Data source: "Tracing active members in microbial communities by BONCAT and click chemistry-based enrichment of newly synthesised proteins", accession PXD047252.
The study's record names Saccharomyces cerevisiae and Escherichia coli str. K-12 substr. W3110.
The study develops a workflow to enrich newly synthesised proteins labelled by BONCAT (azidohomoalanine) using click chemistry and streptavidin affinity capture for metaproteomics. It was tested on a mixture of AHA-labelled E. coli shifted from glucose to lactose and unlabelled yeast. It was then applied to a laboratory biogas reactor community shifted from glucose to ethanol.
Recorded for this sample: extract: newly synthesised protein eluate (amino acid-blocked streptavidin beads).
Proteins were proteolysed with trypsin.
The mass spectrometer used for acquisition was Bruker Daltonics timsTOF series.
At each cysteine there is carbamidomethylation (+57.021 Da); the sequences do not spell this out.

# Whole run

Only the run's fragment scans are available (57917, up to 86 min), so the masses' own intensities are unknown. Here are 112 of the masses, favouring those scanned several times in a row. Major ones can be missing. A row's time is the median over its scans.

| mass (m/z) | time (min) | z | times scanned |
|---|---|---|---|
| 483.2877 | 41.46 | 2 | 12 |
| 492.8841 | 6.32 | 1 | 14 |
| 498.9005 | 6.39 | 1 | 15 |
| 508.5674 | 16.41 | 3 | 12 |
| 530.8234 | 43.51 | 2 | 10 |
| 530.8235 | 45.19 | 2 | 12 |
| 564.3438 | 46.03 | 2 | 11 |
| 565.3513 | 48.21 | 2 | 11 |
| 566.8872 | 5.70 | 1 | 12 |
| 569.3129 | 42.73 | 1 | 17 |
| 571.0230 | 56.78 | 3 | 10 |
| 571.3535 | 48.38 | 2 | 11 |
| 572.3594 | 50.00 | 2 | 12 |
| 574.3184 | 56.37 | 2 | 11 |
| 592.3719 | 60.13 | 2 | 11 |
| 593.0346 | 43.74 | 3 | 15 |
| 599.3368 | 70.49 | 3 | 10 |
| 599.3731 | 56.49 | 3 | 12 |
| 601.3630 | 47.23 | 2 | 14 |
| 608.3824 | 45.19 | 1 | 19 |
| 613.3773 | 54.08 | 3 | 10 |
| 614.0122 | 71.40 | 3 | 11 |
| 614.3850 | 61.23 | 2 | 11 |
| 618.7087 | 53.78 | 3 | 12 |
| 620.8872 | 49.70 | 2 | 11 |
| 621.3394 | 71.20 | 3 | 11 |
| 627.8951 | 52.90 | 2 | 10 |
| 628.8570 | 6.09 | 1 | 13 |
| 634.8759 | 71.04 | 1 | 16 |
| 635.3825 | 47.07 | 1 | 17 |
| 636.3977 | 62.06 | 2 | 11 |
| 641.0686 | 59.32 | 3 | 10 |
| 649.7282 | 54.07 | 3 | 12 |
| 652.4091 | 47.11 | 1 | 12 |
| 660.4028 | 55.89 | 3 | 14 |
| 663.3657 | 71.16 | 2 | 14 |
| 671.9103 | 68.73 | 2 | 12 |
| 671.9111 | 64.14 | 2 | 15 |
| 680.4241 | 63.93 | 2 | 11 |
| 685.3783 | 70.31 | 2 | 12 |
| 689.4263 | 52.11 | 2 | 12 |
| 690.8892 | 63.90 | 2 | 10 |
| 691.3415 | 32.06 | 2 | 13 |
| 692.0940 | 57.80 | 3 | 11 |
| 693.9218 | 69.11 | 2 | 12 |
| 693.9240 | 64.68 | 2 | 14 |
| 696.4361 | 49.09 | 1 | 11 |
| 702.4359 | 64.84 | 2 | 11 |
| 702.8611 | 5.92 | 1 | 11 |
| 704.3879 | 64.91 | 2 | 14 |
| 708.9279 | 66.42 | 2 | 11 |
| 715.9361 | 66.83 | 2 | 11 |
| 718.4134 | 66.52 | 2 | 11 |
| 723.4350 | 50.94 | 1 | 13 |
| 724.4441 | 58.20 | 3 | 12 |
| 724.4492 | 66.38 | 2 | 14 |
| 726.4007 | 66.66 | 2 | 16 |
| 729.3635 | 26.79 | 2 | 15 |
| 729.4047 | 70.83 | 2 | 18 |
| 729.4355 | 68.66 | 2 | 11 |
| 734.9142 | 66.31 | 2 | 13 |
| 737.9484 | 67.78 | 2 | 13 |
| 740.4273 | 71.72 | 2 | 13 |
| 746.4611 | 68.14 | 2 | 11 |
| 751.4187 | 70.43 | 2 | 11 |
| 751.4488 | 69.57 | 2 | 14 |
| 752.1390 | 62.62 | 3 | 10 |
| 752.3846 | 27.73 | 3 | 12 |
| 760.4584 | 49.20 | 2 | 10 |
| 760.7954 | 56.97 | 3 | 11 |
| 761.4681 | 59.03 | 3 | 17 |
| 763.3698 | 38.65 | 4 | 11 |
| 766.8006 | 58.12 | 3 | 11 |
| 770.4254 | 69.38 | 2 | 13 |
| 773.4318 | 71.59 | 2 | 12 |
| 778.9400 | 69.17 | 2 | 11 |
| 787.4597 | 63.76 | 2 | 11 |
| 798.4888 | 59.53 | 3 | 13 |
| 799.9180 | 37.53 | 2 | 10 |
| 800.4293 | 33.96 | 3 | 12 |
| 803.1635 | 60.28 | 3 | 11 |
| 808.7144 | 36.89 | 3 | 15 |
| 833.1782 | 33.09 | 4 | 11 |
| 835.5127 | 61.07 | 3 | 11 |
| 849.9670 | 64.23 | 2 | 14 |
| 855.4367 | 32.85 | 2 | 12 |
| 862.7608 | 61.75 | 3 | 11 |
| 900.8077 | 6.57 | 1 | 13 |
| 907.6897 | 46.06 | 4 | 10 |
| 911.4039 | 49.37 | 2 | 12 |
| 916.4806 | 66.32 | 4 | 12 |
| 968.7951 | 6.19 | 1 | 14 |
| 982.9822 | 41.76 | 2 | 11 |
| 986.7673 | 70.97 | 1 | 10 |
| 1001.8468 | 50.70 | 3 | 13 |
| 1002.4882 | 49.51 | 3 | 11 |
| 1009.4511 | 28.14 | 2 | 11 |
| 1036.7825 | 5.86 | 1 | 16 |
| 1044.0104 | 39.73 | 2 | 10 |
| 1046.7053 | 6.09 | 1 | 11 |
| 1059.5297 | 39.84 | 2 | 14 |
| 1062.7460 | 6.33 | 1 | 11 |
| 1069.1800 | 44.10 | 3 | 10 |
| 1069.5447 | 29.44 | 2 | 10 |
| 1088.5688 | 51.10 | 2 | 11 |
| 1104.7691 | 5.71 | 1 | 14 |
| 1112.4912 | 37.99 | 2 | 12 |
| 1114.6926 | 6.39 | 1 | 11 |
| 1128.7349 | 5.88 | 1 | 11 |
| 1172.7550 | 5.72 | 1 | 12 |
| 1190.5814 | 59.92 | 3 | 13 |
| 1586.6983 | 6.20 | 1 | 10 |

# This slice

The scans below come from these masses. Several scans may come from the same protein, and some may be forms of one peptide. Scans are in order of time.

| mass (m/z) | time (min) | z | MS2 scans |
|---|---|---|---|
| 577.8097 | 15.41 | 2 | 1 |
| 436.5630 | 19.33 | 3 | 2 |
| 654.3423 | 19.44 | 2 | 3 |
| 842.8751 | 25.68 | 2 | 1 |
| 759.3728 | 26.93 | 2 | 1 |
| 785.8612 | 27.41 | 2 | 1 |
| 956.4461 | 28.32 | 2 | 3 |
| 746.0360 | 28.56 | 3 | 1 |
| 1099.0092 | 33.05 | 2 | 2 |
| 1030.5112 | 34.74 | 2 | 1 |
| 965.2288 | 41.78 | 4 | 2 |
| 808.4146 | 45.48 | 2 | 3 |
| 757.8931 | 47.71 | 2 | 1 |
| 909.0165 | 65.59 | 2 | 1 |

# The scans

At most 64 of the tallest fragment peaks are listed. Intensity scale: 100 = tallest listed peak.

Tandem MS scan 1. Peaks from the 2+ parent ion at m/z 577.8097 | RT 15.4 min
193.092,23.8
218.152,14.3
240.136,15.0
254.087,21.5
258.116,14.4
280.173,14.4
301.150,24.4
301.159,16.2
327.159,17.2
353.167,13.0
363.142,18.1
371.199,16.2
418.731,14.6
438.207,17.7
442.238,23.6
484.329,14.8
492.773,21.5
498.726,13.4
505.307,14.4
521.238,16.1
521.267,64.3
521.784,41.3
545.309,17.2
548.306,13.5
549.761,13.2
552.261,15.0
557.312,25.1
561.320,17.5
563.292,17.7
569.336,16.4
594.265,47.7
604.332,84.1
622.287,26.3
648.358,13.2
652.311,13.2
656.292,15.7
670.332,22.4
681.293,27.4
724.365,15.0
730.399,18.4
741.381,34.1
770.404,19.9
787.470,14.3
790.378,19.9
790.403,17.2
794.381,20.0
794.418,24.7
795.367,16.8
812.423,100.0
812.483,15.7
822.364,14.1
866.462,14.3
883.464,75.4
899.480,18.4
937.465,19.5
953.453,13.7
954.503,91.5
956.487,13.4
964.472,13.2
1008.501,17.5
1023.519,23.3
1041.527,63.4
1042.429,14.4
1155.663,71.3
Identified fragments: 604.33 = y5; 741.38 = y6; 371.20 = y6++; 812.42 = y7; 883.46 = y8; 442.24 = y8++; 954.50 = y9; 1041.53 = y10; 521.27 = y10++; 794.38 = b8; 1008.50 = b10; 724.37 = y6-NH3; 794.42 = y7-H2O; 937.47 = y9-NH3; 1023.52 = y10-H2O; 301.15 = internal-SAAA
Proposed peptide: ISAAAHNELTK - 0.99
From: Type II NADH:quinone oxidoreductase (ndh, P00393)

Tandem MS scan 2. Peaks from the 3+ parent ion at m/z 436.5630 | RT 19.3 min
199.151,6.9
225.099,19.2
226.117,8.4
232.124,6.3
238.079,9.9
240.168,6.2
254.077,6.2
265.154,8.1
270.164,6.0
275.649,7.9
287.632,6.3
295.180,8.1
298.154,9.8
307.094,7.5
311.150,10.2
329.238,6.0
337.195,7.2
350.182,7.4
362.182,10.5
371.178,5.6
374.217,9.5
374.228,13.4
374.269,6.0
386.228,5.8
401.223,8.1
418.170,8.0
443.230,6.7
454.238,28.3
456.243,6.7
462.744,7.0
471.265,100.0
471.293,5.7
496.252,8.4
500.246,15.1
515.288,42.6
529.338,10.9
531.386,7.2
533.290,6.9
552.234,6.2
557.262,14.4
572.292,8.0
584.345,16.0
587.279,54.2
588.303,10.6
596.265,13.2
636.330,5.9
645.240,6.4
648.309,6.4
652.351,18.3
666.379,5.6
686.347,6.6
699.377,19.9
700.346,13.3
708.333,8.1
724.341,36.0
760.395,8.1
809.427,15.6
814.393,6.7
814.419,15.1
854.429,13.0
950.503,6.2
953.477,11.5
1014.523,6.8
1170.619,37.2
Identified fragments: 374.22 = y4; 471.27 = y5; 584.35 = y6; 699.38 = y7; 814.39 = y8; 1170.62 = y11; 225.10 = b2; 724.34 = b6; 496.25 = b9++; 454.24 = y5-NH3; 953.48 = y9-NH3; 533.29 = y10-H2O++; 226.12 = internal-PGA; 500.25 = internal-LRDD
Proposed peptide: HSLRDDIPGAAR - 0.99
From: NADP/NAD-dependent aldehyde dehydrogenase PuuC (puuC, P23883)

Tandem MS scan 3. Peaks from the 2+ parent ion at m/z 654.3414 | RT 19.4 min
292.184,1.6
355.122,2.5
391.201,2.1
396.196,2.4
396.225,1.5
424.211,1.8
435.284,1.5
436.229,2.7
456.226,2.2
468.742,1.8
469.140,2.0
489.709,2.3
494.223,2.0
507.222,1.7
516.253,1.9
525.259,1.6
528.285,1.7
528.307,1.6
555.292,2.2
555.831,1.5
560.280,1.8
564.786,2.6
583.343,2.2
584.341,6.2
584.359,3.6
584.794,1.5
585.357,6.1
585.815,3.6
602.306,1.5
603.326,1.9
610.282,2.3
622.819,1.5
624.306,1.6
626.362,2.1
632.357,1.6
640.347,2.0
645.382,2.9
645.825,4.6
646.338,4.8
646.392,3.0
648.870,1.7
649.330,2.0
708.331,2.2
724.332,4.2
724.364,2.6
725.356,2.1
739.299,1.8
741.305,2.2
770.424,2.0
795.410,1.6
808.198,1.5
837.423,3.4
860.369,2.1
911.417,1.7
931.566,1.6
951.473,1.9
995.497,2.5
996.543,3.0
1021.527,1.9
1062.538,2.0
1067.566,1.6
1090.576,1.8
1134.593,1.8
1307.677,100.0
Identified fragments: 584.36 = y6; 585.82 = y11++; 724.33 = b6; 837.42 = b7; 1062.54 = b10; 645.83 = p-NH3++; 1307.68 = p
Proposed peptide: HSLRDDIPGAAR - 0.90
From: NADP/NAD-dependent aldehyde dehydrogenase PuuC (puuC, P23883)

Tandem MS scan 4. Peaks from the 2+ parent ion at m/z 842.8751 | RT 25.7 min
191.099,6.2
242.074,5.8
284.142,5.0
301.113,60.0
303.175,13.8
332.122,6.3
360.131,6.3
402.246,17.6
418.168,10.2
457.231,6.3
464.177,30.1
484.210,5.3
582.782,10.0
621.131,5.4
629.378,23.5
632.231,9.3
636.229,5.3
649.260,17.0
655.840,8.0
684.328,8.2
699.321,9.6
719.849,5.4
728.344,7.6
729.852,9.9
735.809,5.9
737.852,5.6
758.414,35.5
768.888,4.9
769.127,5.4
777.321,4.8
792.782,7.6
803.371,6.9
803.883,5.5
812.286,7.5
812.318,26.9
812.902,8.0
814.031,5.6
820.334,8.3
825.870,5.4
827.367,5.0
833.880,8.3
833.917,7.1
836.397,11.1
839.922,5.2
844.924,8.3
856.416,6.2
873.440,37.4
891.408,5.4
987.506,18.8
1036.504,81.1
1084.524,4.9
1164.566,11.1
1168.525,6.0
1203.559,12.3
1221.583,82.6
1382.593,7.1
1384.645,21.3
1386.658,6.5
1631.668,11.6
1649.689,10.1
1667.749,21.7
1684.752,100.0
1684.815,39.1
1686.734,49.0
Identified fragments: 303.18 = y2; 402.25 = y3; 629.38 = y5; 758.41 = y6; 873.44 = y7; 1036.50 = y8; 1164.57 = y9; 582.78 = y9++; 1221.58 = y10; 1384.65 = y11; 728.34 = y12++; 301.11 = b3; 464.18 = b4; 649.26 = b6; 812.32 = b7; 1382.59 = b12; 856.42 = y7-NH3; 1203.56 = y10-H2O; 632.23 = b6-NH3; 833.88 = p-H2O++; 1684.75 = p
Proposed peptide: NDAYGQYDENLVQR - 0.99
From: FKBP-type peptidyl-prolyl cis-trans isomerase SlyD (slyD, P0A9L1)

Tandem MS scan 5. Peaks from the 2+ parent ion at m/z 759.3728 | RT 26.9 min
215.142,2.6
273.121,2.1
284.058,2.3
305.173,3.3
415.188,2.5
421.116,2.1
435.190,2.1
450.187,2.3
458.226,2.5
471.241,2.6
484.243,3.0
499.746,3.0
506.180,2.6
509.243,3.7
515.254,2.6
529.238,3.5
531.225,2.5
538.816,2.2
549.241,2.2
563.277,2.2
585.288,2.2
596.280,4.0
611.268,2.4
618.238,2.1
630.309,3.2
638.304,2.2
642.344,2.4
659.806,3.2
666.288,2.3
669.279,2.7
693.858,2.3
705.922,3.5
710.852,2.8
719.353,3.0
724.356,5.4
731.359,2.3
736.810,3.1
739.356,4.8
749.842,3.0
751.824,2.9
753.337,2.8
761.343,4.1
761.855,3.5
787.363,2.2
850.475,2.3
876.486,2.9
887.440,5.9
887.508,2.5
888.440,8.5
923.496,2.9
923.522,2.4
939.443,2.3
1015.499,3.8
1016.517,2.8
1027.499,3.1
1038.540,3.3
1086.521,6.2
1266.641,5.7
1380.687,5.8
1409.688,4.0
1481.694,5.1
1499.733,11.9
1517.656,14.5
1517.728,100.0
Identified fragments: 923.50 = y9; 1038.54 = y10; 1266.64 = y12; 1380.69 = y13; 666.29 = b6
Proposed peptide: HNDIDAIAFTGSTR - 0.90
From: NADP/NAD-dependent aldehyde dehydrogenase PuuC (puuC, P23883)

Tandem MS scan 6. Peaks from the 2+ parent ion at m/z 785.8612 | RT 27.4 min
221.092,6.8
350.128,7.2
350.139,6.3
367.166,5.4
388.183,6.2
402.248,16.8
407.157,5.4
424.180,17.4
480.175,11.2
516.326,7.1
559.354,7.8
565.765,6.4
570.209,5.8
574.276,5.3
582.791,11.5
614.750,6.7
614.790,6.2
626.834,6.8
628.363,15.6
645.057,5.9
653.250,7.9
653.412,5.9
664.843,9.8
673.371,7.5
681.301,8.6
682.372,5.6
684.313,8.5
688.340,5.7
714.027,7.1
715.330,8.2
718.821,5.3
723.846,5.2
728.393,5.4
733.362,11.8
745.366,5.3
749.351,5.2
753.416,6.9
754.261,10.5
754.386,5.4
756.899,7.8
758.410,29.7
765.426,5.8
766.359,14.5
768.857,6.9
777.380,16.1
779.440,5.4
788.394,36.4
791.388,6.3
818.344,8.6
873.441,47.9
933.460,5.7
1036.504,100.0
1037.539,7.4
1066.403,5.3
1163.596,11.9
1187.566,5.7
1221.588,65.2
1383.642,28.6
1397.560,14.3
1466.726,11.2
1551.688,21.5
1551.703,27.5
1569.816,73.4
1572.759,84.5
Against scan 4, this peptide measures about 114.03 Da lighter. The peaks in common include that scan's y3, y6, y7, y8, y9++ and y10.
Identified fragments: 402.25 = y3; 758.41 = y6; 873.44 = y7; 1036.50 = y8; 582.79 = y9++; 1221.59 = y10; 350.14 = b3; 407.16 = b4; 574.28 = y9-NH3++; 684.31 = y11-NH3++
Proposed peptide: DAYGQYDENLVQR - 0.99
From: FKBP-type peptidyl-prolyl cis-trans isomerase SlyD (slyD, P0A9L1)

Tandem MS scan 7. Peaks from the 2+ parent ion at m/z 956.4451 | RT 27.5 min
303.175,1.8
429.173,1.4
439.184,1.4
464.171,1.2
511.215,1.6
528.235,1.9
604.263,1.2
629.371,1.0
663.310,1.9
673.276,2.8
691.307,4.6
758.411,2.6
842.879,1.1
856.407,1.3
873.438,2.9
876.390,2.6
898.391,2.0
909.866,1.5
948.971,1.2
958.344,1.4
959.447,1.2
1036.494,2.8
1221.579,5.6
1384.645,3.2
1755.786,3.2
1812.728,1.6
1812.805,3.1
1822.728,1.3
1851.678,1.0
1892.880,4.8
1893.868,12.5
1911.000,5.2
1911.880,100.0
Relative to scan 4, the neutral mass is about 227.14 Da heavier. Recurring here: scan 4's y2, y5, y6, y7, y8, y10 and y11. Shifted by that mass: scan 4's b4 to 691.31 (b7 here), b6 to 876.39 (b9 here).
Identified fragments: 303.18 = y2; 629.37 = y5; 758.41 = y6; 873.44 = y7; 1036.49 = y8; 1221.58 = y10; 1384.65 = y11; 842.88 = y14++; 1755.79 = y15; 1812.81 = y16; 528.24 = b6; 691.31 = b7; 876.39 = b9; 856.41 = y7-NH3; 898.39 = y16-NH3++; 511.22 = b6-NH3; 663.31 = a7; 1911.88 = p
Proposed peptide: VGANDAYGQYDENLVQR - 0.99
From: FKBP-type peptidyl-prolyl cis-trans isomerase SlyD (slyD, P0A9L1)

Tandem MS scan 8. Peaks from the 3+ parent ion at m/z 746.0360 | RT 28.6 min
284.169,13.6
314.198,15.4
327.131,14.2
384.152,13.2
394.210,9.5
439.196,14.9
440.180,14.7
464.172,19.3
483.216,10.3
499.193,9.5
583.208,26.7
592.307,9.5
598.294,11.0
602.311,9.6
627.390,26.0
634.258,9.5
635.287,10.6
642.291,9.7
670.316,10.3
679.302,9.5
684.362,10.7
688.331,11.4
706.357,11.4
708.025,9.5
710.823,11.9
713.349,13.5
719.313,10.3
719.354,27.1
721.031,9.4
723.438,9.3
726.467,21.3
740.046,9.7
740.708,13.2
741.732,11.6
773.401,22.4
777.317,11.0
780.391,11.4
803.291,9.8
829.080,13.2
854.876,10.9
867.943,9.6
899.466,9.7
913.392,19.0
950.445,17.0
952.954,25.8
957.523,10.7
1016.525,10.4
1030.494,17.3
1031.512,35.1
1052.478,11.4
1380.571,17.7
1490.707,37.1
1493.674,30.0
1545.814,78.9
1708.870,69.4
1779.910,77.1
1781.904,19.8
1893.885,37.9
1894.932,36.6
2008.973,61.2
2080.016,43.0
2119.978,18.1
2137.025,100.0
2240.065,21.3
Against scan 7, this peptide measures about 324.21 Da heavier. Shifted by that mass: scan 7's y2 to 627.39 (y5 here), y10 to 1545.81 (y13 here), y11 to 1708.87 (y14 here), y15 to 2080.02 (y18 here), y16 to 2137.03 (y19 here).
Identified fragments: 627.39 = y5; 314.20 = y5++; 726.47 = y6; 1545.81 = y13; 773.40 = y13++; 1708.87 = y14; 1779.91 = y15; 1894.93 = y16; 2008.97 = y17; 2080.02 = y18; 2137.03 = y19; 1893.89 = b17; 1031.51 = y18-H2O++; 2119.98 = y19-NH3; 439.20 = b5-H2O; 440.18 = b5-NH3; 740.05 = p-H2O+++
Proposed peptide: VGANDAYGQYDENLVQRVPK - 0.99
From: FKBP-type peptidyl-prolyl cis-trans isomerase SlyD (slyD, P0A9L1)

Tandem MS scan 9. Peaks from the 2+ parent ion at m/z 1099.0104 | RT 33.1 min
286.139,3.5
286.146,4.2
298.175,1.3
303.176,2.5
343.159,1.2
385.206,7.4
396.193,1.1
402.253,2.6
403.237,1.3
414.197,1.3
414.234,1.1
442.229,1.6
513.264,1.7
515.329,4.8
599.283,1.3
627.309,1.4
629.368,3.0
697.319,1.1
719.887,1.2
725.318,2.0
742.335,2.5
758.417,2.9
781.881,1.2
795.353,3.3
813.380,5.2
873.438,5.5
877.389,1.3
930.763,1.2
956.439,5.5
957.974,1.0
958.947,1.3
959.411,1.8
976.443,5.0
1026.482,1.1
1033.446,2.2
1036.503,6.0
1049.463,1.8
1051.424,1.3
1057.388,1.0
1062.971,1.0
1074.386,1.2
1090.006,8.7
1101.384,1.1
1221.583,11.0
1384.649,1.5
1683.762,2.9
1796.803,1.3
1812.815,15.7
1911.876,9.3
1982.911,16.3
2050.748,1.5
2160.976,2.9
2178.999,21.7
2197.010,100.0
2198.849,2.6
Relative to scan 7, the neutral mass is about 285.13 Da heavier. Recurring here: that scan's y2, y5, y6, y7, y8, y10, y11 and y16. Moved by the same mass: scan 7's b6 to 813.38 (b9 here), b7 to 976.44 (b10 here).
Identified fragments: 303.18 = y2; 515.33 = y4; 629.37 = y5; 758.42 = y6; 873.44 = y7; 1036.50 = y8; 1221.58 = y10; 1384.65 = y11; 1812.82 = y16; 1911.88 = y17; 956.44 = y17++; 1982.91 = y18; 286.14 = b3; 385.21 = b4; 442.23 = b5; 513.26 = b6; 627.31 = b7; 742.34 = b8; 813.38 = b9; 976.44 = b10; 1033.45 = b11; 286.15 = y2-NH3; 725.32 = b8-NH3; 795.35 = b9-H2O; 959.41 = b10-NH3; 414.23 = a5; 1090.01 = p-H2O++; 2197.01 = p
Proposed peptide: DVAVGANDAYGQYDENLVQR - 0.99
From: FKBP-type peptidyl-prolyl cis-trans isomerase SlyD (slyD, P0A9L1)

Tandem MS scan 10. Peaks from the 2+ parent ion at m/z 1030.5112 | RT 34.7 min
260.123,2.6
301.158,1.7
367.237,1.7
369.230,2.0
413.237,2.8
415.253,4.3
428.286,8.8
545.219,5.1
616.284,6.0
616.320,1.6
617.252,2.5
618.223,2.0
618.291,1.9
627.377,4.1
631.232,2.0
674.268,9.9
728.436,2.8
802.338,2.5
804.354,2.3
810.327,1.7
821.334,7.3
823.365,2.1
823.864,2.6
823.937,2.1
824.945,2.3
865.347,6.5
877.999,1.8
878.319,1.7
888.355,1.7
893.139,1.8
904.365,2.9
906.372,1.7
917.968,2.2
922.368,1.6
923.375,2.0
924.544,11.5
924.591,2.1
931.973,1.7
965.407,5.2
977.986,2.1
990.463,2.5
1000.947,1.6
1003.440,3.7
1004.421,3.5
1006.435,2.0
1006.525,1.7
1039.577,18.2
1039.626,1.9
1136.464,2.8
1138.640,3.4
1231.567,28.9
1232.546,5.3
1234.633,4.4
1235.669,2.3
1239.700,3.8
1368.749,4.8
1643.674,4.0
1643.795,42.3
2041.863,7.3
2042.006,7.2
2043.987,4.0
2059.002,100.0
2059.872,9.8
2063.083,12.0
Identified fragments: 428.29 = y4; 627.38 = y6; 728.44 = y7; 924.54 = y9; 1039.58 = y10; 1138.64 = y11; 1239.70 = y12; 1368.75 = y13; 545.22 = b5; 821.33 = b7; 922.37 = b8; 1136.46 = b10; 674.27 = b6-H2O; 904.37 = b8-H2O; 1003.44 = b9-H2O; 1004.42 = b9-NH3
Proposed peptide: AENETFETVDPVTQAPLAK - 0.99
From: NADP/NAD-dependent aldehyde dehydrogenase PuuC (puuC, P23883)

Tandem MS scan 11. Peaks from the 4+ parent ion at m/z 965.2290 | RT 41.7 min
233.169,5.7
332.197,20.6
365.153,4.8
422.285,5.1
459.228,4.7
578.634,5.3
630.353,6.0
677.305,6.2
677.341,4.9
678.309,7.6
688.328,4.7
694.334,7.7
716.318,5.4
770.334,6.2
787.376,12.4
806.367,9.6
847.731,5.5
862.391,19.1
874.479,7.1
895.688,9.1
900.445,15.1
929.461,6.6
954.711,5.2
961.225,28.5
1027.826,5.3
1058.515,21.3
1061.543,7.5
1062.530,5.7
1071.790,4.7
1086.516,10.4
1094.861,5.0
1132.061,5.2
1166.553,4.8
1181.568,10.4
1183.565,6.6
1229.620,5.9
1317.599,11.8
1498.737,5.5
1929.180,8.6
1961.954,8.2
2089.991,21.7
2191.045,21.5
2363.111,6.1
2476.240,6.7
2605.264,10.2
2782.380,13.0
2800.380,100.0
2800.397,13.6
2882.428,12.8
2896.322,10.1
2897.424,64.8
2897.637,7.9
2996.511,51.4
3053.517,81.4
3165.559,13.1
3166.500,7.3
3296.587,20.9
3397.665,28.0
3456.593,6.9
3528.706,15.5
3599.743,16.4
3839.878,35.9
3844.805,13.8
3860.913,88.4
Identified fragments: 630.35 = y6; 874.48 = y8; 1961.95 = y18; 1181.57 = y22++; 2800.40 = y26; 2996.51 = y28; 1498.74 = y28++; 3053.52 = y29; 3296.59 = y31; 3397.67 = y32; 332.20 = b3; 677.31 = b6; 862.39 = b8; 1058.52 = b10; 2363.11 = b22; 1086.52 = y20-H2O++; 1229.62 = y23-NH3++; 2782.38 = y26-H2O; 2882.43 = y27-NH3; 787.38 = b7-H2O; 233.17 = a2
Proposed peptide: FLAETDQGPVPVEITAVEDDHVVVDGNHMLAGQNLK - 0.90
From: FKBP-type peptidyl-prolyl cis-trans isomerase SlyD (slyD, P0A9L1)

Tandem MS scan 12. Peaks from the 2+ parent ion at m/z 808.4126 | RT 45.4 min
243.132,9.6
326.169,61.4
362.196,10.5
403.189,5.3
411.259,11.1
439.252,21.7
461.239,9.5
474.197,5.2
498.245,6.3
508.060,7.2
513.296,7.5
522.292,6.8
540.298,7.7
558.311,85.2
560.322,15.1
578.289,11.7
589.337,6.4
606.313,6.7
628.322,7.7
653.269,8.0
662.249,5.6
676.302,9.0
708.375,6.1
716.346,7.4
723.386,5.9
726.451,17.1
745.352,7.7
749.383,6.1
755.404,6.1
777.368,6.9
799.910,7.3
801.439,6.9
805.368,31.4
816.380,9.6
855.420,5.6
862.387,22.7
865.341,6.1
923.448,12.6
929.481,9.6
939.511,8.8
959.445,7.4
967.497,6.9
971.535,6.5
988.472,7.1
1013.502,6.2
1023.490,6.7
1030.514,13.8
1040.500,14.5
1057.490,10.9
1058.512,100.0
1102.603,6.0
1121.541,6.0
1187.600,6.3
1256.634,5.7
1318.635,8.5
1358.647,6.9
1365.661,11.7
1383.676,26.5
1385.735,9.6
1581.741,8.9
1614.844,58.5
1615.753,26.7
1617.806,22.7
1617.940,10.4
Compared with scan 11, the neutral mass is about 2242.08 Da lighter. Shared peaks include that scan's b8 and b10. Moved by the same mass: that scan's y26 to 558.31 (y5 here).
Identified fragments: 362.20 = y3; 558.31 = y5; 939.51 = y9; 461.24 = b4; 805.37 = b7; 862.39 = b8; 959.45 = b9; 1058.51 = b10; 1383.68 = b13; 540.30 = y5-H2O; 1040.50 = b10-H2O; 1365.66 = b13-H2O; 1030.51 = a10; 326.17 = internal-PVE; 439.25 = internal-PVEI; 522.29 = internal-PVPVE
Proposed peptide: FLAETDQGPVPVEIT - 0.99
From: FKBP-type peptidyl-prolyl cis-trans isomerase SlyD (slyD, P0A9L1)

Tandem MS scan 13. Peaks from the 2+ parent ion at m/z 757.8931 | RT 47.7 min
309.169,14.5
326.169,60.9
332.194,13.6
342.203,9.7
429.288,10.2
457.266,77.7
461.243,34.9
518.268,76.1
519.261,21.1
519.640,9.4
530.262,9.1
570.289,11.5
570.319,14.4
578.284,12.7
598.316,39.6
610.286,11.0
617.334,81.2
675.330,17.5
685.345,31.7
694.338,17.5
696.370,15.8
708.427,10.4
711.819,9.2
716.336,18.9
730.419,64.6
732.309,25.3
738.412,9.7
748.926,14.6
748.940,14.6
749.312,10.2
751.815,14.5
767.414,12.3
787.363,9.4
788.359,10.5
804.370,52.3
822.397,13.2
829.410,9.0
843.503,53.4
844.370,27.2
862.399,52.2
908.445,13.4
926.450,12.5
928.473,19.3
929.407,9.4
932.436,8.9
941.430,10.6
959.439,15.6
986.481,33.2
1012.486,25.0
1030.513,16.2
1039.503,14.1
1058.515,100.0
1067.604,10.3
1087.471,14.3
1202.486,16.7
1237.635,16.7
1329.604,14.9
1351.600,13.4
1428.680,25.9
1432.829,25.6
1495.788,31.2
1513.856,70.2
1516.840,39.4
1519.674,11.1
Relative to scan 12, the neutral mass is about 101.04 Da lighter. Recurring here: that scan's b4, b8, b9 and b10. Shifted by that mass: that scan's y5 to 457.27 (y4 here).
Identified fragments: 457.27 = y4; 332.19 = b3; 461.24 = b4; 862.40 = b8; 959.44 = b9; 1058.52 = b10; 342.20 = y3-H2O; 787.36 = b7-H2O; 788.36 = b7-NH3; 844.37 = b8-H2O; 941.43 = b9-H2O; 1030.51 = a10; 326.17 = internal-PVE
Proposed peptide: FLAETDQGPVPVEI - 0.75; else anything else - 0.25
From: FKBP-type peptidyl-prolyl cis-trans isomerase SlyD (slyD, P0A9L1), if the peptide is right

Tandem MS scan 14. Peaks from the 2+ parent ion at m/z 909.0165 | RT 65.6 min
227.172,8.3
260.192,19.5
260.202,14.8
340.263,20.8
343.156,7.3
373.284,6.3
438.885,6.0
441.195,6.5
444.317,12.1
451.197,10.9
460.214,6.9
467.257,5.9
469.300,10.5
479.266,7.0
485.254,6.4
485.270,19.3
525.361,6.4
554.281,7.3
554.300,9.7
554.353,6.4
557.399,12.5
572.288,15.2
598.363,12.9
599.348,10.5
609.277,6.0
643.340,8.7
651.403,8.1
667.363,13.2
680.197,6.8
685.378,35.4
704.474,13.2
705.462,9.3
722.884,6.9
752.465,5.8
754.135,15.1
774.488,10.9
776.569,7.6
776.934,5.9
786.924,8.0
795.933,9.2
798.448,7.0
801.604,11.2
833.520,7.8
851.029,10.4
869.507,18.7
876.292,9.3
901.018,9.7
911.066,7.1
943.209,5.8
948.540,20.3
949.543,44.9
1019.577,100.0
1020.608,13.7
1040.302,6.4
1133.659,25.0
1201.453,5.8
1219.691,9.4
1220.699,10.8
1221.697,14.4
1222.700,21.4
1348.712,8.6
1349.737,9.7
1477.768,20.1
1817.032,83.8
Identified fragments: 260.19 = y2; 373.28 = y3; 444.32 = y4; 557.40 = y5; 704.47 = y6; 833.52 = y7; 948.54 = y8; 1019.58 = y9; 1219.69 = y11; 1348.71 = y12; 1477.77 = y13; 795.93 = y14++; 227.17 = b2; 340.26 = b3; 469.30 = b4; 685.38 = b6; 798.45 = b7; 869.51 = b8; 786.92 = y14-H2O++; 667.36 = b6-H2O; 1817.03 = p; 1220.70 = y11 isotope; 1221.70 = y11 2nd isotope; 1222.70 = y11 3rd isotope
Proposed peptide: LLLEESIADEFLALLK - 0.99
From: NADP/NAD-dependent aldehyde dehydrogenase PuuC (puuC, P23883)

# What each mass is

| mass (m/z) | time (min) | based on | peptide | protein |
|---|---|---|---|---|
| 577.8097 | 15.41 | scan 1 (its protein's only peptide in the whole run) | ISAAAHNELTK | ndh (rests on one peptide) |
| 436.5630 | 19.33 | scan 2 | HSLRDDIPGAAR | puuC |
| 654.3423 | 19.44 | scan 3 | HSLRDDIPGAAR | puuC |
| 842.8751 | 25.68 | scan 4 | NDAYGQYDENLVQR | slyD |
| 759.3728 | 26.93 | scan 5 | HNDIDAIAFTGSTR | puuC |
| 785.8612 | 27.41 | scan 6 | DAYGQYDENLVQR | slyD |
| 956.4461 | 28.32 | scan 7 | VGANDAYGQYDENLVQR | slyD |
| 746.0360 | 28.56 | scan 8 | VGANDAYGQYDENLVQRVPK | slyD |
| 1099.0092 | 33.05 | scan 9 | DVAVGANDAYGQYDENLVQR | slyD |
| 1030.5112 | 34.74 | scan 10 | AENETFETVDPVTQAPLAK | puuC |
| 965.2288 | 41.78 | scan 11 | FLAETDQGPVPVEITAVEDDHVVVDGNHMLAGQNLK | slyD |
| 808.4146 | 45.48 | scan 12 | FLAETDQGPVPVEIT | slyD |
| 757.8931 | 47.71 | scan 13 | FLAETDQGPVPVEI (uncertain) | slyD, if the peptide is right |
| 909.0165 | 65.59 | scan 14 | LLLEESIADEFLALLK | puuC |

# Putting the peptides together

- Scans 2, 3, 5, 10 and 14: 4 peptides of NADP/NAD-dependent aldehyde dehydrogenase PuuC (puuC, P23883). These scans cover residues 32-50, 115-126, 234-247 and 308-323 of its 495 residues.
- Scans 4, 6, 7, 8, 9, 11 and 12: 7 peptides of FKBP-type peptidyl-prolyl cis-trans isomerase SlyD (slyD, P0A9L1). These scans cover residues 59-81 and 96-131 of its 196 residues. Scan 13 may belong here too.